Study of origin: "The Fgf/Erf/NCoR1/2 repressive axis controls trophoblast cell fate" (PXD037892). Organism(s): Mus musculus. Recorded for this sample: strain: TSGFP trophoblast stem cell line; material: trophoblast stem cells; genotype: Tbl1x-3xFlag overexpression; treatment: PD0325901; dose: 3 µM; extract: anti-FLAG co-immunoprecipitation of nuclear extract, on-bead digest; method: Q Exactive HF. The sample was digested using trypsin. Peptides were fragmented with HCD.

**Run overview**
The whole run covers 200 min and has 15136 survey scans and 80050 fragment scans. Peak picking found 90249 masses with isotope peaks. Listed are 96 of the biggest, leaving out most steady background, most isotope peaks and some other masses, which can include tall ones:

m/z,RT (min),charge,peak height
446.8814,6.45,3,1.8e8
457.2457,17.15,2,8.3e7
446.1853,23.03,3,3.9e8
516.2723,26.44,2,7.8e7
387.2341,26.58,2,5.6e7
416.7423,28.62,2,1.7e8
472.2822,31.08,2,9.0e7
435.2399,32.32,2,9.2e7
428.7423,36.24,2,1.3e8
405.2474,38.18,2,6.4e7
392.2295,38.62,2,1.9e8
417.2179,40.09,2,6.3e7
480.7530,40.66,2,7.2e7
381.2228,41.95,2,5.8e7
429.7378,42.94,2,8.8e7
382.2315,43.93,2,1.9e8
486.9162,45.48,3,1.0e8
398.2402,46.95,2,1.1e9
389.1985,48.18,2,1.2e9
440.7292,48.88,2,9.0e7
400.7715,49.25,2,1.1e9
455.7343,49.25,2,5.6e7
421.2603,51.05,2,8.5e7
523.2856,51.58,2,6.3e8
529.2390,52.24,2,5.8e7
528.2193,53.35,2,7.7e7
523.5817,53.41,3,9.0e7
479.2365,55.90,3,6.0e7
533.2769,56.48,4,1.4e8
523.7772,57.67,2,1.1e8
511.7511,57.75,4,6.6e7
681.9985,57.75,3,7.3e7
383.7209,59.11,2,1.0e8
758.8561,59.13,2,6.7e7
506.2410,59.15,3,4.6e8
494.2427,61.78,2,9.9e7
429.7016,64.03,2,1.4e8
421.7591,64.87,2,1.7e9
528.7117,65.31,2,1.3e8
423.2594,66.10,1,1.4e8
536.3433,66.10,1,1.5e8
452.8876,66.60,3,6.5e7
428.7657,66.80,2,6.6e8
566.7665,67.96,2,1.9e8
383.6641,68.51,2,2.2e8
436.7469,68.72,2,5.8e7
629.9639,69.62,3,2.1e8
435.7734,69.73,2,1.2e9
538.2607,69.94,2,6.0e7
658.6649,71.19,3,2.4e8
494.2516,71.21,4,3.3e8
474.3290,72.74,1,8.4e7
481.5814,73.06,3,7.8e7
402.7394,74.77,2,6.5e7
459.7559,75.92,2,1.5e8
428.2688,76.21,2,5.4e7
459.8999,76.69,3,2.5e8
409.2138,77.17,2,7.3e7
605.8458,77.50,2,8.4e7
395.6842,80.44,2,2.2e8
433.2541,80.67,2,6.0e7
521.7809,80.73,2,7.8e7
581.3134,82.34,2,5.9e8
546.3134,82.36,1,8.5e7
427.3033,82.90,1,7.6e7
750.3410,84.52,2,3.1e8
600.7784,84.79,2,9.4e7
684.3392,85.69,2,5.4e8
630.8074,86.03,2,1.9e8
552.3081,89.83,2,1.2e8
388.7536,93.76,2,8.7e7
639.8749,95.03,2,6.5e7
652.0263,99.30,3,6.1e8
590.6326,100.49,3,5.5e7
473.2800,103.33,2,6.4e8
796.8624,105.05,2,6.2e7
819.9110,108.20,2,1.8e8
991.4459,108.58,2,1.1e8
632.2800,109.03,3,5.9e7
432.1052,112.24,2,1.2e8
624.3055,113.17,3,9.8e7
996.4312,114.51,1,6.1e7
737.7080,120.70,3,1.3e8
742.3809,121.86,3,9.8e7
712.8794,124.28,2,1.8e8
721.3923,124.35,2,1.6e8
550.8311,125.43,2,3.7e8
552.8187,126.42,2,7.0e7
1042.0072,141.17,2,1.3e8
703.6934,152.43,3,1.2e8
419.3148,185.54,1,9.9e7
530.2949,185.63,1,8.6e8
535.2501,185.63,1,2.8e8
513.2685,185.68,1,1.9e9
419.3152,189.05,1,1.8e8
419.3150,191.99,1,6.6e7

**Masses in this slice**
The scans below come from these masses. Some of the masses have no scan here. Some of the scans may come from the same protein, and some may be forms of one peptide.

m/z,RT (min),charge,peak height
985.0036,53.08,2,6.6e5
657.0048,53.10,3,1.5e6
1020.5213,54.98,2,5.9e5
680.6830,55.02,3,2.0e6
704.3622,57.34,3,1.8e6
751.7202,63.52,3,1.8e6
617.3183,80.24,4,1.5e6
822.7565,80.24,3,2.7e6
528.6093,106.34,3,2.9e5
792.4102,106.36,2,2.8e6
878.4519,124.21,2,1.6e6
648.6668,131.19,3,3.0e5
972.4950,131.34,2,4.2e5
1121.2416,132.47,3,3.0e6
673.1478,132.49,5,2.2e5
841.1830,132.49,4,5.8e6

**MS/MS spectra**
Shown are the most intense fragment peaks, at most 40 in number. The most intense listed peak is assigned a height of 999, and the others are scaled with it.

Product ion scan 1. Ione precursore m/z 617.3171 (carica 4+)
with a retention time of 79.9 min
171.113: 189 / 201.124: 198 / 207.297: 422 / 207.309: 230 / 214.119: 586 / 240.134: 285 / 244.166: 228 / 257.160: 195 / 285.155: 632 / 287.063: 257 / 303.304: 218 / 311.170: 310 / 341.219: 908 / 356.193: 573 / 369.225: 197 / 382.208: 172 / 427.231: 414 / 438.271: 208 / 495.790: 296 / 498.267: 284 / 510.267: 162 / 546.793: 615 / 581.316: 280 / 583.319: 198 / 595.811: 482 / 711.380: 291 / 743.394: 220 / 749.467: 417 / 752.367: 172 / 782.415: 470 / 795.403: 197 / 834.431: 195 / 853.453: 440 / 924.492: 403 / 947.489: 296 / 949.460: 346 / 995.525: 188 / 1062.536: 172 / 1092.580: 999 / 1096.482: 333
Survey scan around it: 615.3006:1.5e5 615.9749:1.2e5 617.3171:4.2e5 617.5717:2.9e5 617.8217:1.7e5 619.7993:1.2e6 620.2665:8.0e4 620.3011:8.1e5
ID: AAAAAAAATATSTAATTPAAAAQQNPPK
Conf.: very strong, 99%
Peaks accounted for: 171.113 y3(2+); 214.119 b3; 240.134 int PAA; 244.166 y2; 257.160 a4; 285.155 b4; 311.170 int PAAA; 341.219 y3; 356.193 b5; 382.208 int PAAAA; 427.231 b6; 498.267 b7; 510.267 int PAAAAQ; 546.793 y11(2+); 583.319 y5; 711.380 y6; 782.415 y7; 853.453 y8; 924.492 y9; 995.525 y10; 1092.580 y11

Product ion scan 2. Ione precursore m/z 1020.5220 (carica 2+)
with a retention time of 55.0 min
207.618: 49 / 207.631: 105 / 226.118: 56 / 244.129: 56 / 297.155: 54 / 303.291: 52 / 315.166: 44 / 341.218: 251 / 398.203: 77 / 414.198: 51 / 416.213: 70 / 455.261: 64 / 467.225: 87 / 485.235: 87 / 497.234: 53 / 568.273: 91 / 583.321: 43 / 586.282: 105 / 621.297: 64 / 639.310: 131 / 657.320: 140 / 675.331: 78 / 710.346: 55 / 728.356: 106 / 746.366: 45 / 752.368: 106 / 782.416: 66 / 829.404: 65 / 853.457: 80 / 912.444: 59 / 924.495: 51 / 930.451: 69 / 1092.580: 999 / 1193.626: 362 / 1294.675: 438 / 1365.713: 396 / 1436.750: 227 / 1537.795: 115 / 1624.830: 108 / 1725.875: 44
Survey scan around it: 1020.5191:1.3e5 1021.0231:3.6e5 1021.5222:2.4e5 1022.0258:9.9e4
Relative to scan 1, the neutral mass is about 426.21 Da lighter. The peaks in common include that scan's y3, y5, y7, y8, y9 and y11.
ID: AATATSTAATTPAAAAQQNPPK
Conf.: very strong, 99%
Peaks accounted for: 226.118 b3-H2O; 244.129 b3; 297.155 b4-H2O; 315.166 b4; 341.218 y3; 398.203 b5-H2O; 416.213 b5; 455.261 y4; 485.235 b6-H2O; 583.321 y5; 586.282 b7-H2O; 657.320 b8-H2O; 675.331 b8; 728.356 b9-H2O; 746.366 b9; 782.416 y7; 829.404 b10-H2O; 853.457 y8; 924.495 y9; 930.451 b11-H2O; 1092.580 y11; 1193.626 y12; 1294.675 y13; 1365.713 y14; 1436.750 y15; 1537.795 y16; 1624.830 y17; 1725.875 y18

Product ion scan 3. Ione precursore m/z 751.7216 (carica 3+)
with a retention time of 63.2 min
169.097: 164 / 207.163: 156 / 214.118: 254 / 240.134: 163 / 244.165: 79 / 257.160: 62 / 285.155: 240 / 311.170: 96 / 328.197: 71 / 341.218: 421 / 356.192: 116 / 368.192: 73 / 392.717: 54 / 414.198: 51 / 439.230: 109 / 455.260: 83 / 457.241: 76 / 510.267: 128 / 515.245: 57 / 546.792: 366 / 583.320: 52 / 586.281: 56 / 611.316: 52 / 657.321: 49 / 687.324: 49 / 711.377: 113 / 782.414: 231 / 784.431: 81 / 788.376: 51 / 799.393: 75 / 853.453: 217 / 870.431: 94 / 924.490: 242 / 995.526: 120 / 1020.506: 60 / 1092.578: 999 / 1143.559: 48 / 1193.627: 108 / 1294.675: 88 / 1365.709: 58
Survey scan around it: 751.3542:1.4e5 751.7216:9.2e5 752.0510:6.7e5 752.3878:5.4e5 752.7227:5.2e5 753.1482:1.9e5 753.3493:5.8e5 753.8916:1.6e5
Relative to scan 1, this peptide measures about 213.10 Da lighter. The peaks in common include that scan's y5, y6, y7, y8, y9, y10, y11 and y11(2+).
ID: AAAAATATSTAATTPAAAAQQNPPK
Conf.: very strong, 99%
Peaks accounted for: 169.097 int PA; 214.118 b3; 240.134 int PAA; 244.165 y2; 257.160 a4; 285.155 b4; 311.170 int PAAA; 328.197 a5; 341.218 y3; 356.192 b5; 439.230 b6-H2O; 455.260 y4; 457.241 b6; 510.267 b7-H2O; 546.792 y11(2+); 583.320 y5; 611.316 b8-H2O; 711.377 y6; 782.414 y7; 799.393 b10-H2O; 853.453 y8; 870.431 b11-H2O; 924.490 y9; 995.526 y10; 1092.578 y11; 1143.559 b14-H2O; 1193.627 y12; 1294.675 y13; 1365.709 y14

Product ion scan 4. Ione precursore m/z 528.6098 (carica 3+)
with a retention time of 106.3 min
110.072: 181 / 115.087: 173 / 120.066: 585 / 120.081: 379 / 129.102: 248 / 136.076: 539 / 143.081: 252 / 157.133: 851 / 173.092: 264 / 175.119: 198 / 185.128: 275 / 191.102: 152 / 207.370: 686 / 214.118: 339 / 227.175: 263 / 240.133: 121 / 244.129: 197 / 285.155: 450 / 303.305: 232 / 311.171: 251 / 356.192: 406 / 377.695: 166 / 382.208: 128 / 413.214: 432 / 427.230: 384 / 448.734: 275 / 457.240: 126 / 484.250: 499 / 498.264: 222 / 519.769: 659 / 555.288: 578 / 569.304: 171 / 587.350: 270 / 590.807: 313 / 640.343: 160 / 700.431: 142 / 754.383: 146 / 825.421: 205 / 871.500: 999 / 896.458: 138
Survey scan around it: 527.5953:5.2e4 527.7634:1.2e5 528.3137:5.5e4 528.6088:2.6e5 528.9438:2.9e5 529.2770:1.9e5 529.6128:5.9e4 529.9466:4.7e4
ID: LAQQQANAAAAAAAAAAT
Conf.: strong, 90%
Peaks accounted for: 120.066 y1; 157.133 a2; 173.092 y2-H2O; 185.128 b2; 191.102 y2; 214.118 int AAA; 244.129 y3-H2O; 285.155 int AAAA; 457.240 y6-H2O; 569.304 b5; 640.343 b6; 754.383 b7; 825.421 b8; 896.458 b9

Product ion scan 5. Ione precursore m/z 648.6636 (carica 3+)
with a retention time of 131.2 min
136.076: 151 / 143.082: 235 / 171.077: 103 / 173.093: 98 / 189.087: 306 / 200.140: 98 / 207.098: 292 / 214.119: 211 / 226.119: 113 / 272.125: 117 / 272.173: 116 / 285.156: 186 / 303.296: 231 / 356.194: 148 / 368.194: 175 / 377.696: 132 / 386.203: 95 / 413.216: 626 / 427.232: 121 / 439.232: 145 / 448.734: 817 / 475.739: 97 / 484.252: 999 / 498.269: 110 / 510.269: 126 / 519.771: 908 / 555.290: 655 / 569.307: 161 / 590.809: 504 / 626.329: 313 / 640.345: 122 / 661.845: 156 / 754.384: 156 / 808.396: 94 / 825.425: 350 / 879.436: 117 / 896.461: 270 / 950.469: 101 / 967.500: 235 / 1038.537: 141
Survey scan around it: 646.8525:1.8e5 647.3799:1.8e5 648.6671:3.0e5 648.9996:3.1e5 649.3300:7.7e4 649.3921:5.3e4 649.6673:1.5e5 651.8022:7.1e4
Compared with scan 4, the neutral mass is about 360.16 Da heavier. Recurring here: scan 4's b5, b6, b7, b8 and b9.
ID: LAQQQANAAAAAAAAAATATST
Conf.: strong, 90%
Peaks accounted for: 189.087 y2-H2O; 207.098 y2; 214.119 int AAA; 285.156 int AAAA; 569.307 b5; 640.345 b6; 754.384 b7; 808.396 b8-NH3; 825.425 b8; 879.436 b9-NH3; 896.461 b9; 950.469 b10-NH3; 967.500 b10; 1038.537 b11

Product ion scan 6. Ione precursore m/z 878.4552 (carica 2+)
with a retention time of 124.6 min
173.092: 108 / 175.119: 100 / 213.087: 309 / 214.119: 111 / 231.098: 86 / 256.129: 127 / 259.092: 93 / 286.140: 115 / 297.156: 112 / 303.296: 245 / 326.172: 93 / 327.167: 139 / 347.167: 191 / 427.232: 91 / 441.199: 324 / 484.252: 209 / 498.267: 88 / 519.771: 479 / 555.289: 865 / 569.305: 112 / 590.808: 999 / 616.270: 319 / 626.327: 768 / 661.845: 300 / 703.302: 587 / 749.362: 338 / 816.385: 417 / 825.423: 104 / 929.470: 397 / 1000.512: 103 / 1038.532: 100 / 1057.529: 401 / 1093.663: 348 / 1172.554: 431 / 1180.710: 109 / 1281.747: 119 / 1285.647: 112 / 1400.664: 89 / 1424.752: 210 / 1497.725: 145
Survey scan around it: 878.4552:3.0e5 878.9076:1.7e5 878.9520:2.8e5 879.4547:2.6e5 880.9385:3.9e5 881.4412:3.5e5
Relative to scan 5, this peptide measures about 188.07 Da lighter. Shared peaks include scan 5's b5, b8 and b11.
ID: LAQQQANAAAAAAAAAATAT
Conf.: weak, 60%
Peaks accounted for: 173.092 y2-H2O; 569.305 b5; 825.423 b8; 1038.532 b11

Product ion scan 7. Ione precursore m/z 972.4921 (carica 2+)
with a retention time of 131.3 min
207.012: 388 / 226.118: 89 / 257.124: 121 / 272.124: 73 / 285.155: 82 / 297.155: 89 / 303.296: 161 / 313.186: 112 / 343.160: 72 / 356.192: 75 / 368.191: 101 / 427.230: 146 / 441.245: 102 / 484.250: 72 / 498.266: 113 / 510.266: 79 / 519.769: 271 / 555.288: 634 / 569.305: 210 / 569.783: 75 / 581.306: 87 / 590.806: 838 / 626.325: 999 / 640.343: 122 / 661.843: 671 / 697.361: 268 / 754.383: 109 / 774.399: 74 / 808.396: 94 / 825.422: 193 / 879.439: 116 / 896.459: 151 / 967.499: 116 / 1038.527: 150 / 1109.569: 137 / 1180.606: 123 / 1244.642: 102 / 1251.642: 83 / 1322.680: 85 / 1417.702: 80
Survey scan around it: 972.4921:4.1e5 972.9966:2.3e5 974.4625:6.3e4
The same neutral mass as scan 5, in a different charge state and at about the same time. The peaks in common include scan 5's b5, b6, b7, b8, b9, b10 and b11.
ID: LAQQQANAAAAAAAAAATATST
Conf.: very strong, 99%
Peaks accounted for: 257.124 int ANA; 285.155 int AAAA; 313.186 b3; 441.245 b4; 569.305 b5; 640.343 b6; 754.383 b7; 808.396 b8-NH3; 825.422 b8; 879.439 b9-NH3; 896.459 b9; 967.499 b10; 1038.527 b11; 1109.569 b12; 1180.606 b13; 1251.642 b14; 1322.680 b15

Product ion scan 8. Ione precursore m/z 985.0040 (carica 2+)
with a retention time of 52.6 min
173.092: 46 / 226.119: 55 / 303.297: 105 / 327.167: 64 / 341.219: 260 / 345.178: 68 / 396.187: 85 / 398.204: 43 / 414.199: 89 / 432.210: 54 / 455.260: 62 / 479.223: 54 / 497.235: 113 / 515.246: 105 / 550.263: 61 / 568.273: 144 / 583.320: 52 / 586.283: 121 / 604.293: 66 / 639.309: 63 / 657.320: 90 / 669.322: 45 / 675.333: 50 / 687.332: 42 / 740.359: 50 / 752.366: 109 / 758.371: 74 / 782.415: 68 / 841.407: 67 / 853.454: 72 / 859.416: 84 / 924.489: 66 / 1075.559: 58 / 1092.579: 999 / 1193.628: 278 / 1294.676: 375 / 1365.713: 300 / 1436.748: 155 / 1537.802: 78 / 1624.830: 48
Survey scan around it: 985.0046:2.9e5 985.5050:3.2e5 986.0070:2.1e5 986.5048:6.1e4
Relative to scan 2, the neutral mass is about 71.04 Da lighter. The peaks in common include scan 2's y9, y11, y12, y13, y14, y15, y16 and y17. Moved by the same mass: scan 2's b3 to 173.092 (b2 here), b5 to 345.178 (b4 here), b8 to 604.293 (b7 here), b9 to 675.333 (b8 here).
ID: ATATSTAATTPAAAAQQNPPK
Conf.: very strong, 99%
Peaks accounted for: 173.092 b2; 226.119 b3-H2O; 327.167 b4-H2O; 341.219 y3; 345.178 b4; 414.199 b5-H2O; 432.210 b5; 455.260 y4; 515.246 b6-H2O; 583.320 y5; 586.283 b7-H2O; 604.293 b7; 657.320 b8-H2O; 675.333 b8; 758.371 b9-H2O; 782.415 y7; 853.454 y8; 859.416 b10-H2O; 924.489 y9; 1075.559 y11-NH3; 1092.579 y11; 1193.628 y12; 1294.676 y13; 1365.713 y14; 1436.748 y15; 1537.802 y16; 1624.830 y17

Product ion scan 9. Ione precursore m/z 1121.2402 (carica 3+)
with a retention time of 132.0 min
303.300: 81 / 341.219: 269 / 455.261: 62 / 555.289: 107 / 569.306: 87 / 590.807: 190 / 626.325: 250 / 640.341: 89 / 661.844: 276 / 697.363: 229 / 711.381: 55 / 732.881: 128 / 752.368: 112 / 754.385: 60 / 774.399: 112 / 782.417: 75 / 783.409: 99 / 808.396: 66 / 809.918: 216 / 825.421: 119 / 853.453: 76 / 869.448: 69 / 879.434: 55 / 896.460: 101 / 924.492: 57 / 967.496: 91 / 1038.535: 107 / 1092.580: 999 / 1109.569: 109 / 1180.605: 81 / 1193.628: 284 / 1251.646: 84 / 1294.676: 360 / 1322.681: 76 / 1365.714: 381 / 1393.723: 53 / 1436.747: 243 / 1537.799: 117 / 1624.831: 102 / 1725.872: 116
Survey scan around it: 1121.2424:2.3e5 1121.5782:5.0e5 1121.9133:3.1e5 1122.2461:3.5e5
Relative to scan 1, this peptide measures about 895.46 Da heavier. The peaks in common include that scan's y3, y6, y7, y8, y9 and y11. Moved by the same mass: scan 1's b3 to 1109.569 (b12 here), b4 to 1180.605 (b13 here), b5 to 1251.646 (b14 here), b6 to 1322.681 (b15 here), b7 to 1393.723 (b16 here).
ID: LAQQQANAAAAAAAAAATATSTAATTPAAAAQQNPPK
Conf.: very strong, 99%
Peaks accounted for: 341.219 y3; 455.261 y4; 569.306 b5; 640.341 b6; 711.381 y6; 754.385 b7; 782.417 y7; 808.396 b8-NH3; 825.421 b8; 853.453 y8; 879.434 b9-NH3; 896.460 b9; 924.492 y9; 967.496 b10; 1038.535 b11; 1092.580 y11; 1109.569 b12; 1180.605 b13; 1193.628 y12; 1251.646 b14; 1294.676 y13; 1322.681 b15; 1365.714 y14; 1393.723 b16; 1436.747 y15; 1537.799 y16; 1624.831 y17; 1725.872 y18

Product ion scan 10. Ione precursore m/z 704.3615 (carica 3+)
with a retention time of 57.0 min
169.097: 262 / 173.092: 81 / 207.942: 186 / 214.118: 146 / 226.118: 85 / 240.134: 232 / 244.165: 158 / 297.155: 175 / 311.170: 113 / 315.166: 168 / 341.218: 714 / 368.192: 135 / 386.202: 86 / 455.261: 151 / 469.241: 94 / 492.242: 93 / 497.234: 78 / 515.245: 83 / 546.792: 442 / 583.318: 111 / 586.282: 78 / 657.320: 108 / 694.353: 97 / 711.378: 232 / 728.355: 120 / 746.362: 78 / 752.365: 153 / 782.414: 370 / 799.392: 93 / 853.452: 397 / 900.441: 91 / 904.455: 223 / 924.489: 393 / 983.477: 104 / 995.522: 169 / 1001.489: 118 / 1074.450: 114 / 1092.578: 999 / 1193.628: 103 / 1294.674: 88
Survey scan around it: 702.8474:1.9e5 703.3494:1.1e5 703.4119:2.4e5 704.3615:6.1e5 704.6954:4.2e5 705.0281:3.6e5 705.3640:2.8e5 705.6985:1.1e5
Against scan 2, the neutral mass is about 71.03 Da heavier. Shared peaks include that scan's y4, y5, y7, y8, y9, y11, y12 and y13. Moved by the same mass: scan 2's b3 to 315.166 (b4 here), b4 to 386.202 (b5 here), b8 to 746.362 (b9 here).
ID: AAATATSTAATTPAAAAQQNPPK
Conf.: very strong, 99%
Peaks accounted for: 169.097 int PA; 173.092 int AT; 214.118 b3; 240.134 int PAA; 244.165 y2; 297.155 b4-H2O; 311.170 int PAAA; 315.166 b4; 341.218 y3; 368.192 b5-H2O; 386.202 b5; 455.261 y4; 469.241 b6-H2O; 546.792 y11(2+); 583.318 y5; 657.320 b8-H2O; 694.353 y6-NH3; 711.378 y6; 728.355 b9-H2O; 746.362 b9; 782.414 y7; 799.392 b10-H2O; 853.452 y8; 900.441 b11-H2O; 924.489 y9; 995.522 y10; 1001.489 b12-H2O; 1092.578 y11; 1193.628 y12; 1294.674 y13

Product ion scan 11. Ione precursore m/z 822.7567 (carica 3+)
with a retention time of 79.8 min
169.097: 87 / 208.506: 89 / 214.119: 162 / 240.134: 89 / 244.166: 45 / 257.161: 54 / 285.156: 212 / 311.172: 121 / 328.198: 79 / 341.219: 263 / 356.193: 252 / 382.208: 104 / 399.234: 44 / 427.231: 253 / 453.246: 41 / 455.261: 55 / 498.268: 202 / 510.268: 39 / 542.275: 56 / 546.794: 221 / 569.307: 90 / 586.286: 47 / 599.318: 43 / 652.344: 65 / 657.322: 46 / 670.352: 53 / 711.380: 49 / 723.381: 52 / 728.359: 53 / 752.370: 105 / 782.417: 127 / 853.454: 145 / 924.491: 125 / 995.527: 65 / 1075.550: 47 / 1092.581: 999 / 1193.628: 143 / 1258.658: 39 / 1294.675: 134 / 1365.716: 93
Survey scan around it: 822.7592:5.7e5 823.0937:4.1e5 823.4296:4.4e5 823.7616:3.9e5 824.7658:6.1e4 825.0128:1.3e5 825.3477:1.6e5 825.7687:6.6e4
The same neutral mass as scan 1, at another charge and at about the same time. Recurring here: scan 1's y3, y6, y7, y8, y9, y10, y11 and y11(2+).
ID: AAAAAAAATATSTAATTPAAAAQQNPPK
Conf.: very strong, 99%
Peaks accounted for: 169.097 int PA; 214.119 b3; 240.134 int PAA; 244.166 y2; 257.161 a4; 285.156 b4; 311.172 int PAAA; 328.198 a5; 341.219 y3; 356.193 b5; 382.208 int PAAAA; 399.234 a6; 427.231 b6; 455.261 y4; 498.268 b7; 510.268 int PAAAAQ; 546.794 y11(2+); 569.307 b8; 652.344 b9-H2O; 670.352 b9; 711.380 y6; 723.381 b10-H2O; 782.417 y7; 853.454 y8; 924.491 y9; 995.527 y10; 1075.550 y11-NH3; 1092.581 y11; 1193.628 y12; 1294.675 y13; 1365.716 y14

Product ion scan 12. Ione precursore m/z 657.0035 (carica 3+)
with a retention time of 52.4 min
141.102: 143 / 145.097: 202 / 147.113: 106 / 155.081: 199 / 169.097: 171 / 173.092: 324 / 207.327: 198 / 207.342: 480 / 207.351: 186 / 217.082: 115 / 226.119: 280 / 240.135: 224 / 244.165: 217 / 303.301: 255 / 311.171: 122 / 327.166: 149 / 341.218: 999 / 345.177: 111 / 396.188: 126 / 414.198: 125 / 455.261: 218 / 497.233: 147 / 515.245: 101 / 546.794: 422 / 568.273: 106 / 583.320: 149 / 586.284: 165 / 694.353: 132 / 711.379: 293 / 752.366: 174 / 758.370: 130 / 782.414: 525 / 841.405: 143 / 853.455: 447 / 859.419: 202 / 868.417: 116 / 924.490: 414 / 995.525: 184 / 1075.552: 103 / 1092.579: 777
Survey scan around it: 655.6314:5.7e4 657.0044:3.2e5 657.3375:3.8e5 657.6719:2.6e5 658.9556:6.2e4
The same neutral mass as scan 8, at another charge and at about the same time. The peaks in common include scan 8's b4, y3, y4, y5, y7, y8, y9 and y11.
ID: ATATSTAATTPAAAAQQNPPK
Conf.: very strong, 99%
Peaks accounted for: 141.102 int PA-CO; 145.097 a2; 147.113 y1; 155.081 b2-H2O; 169.097 int PA; 173.092 b2; 226.119 b3-H2O; 240.135 int PAA; 244.165 y2; 311.171 int PAAA; 327.166 b4-H2O; 341.218 y3; 345.177 b4; 414.198 b5-H2O; 455.261 y4; 515.245 b6-H2O; 546.794 y11(2+); 583.320 y5; 586.284 b7-H2O; 694.353 y6-NH3; 711.379 y6; 758.370 b9-H2O; 782.414 y7; 853.455 y8; 859.419 b10-H2O; 924.490 y9; 995.525 y10; 1075.552 y11-NH3; 1092.579 y11

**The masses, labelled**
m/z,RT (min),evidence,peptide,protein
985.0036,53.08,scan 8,ATATSTAATTPAAAAQQNPPK,Tbl1x
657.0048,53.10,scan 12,ATATSTAATTPAAAAQQNPPK,Tbl1x
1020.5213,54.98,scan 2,AATATSTAATTPAAAAQQNPPK,Tbl1x
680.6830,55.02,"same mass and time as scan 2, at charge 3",AATATSTAATTPAAAAQQNPPK,Tbl1x
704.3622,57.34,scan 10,AAATATSTAATTPAAAAQQNPPK,Tbl1x
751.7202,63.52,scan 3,AAAAATATSTAATTPAAAAQQNPPK,Tbl1x
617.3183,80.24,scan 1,AAAAAAAATATSTAATTPAAAAQQNPPK,Tbl1x
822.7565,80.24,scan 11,AAAAAAAATATSTAATTPAAAAQQNPPK,Tbl1x
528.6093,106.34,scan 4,LAQQQANAAAAAAAAAAT,Tbl1x
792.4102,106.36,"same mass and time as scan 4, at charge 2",LAQQQANAAAAAAAAAAT,Tbl1x
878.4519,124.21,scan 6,LAQQQANAAAAAAAAAATAT (uncertain),"Tbl1x, if the peptide is right"
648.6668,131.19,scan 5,LAQQQANAAAAAAAAAATATST,Tbl1x
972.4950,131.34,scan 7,LAQQQANAAAAAAAAAATATST,Tbl1x
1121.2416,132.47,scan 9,LAQQQANAAAAAAAAAATATSTAATTPAAAAQQNPPK,Tbl1x
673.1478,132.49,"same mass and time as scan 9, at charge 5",LAQQQANAAAAAAAAAATATSTAATTPAAAAQQNPPK,Tbl1x
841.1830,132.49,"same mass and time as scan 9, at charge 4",LAQQQANAAAAAAAAAATATSTAATTPAAAAQQNPPK,Tbl1x

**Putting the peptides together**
- Scans 1, 2, 3, 4, 5, 7, 8, 9, 10, 11 and 12: 8 peptides of F-box-like/WD repeat-containing protein TBL1X (Tbl1x, Q9QXE7). These scans cover residues 103-139 of its 527 residues. Scan 6 may belong here too.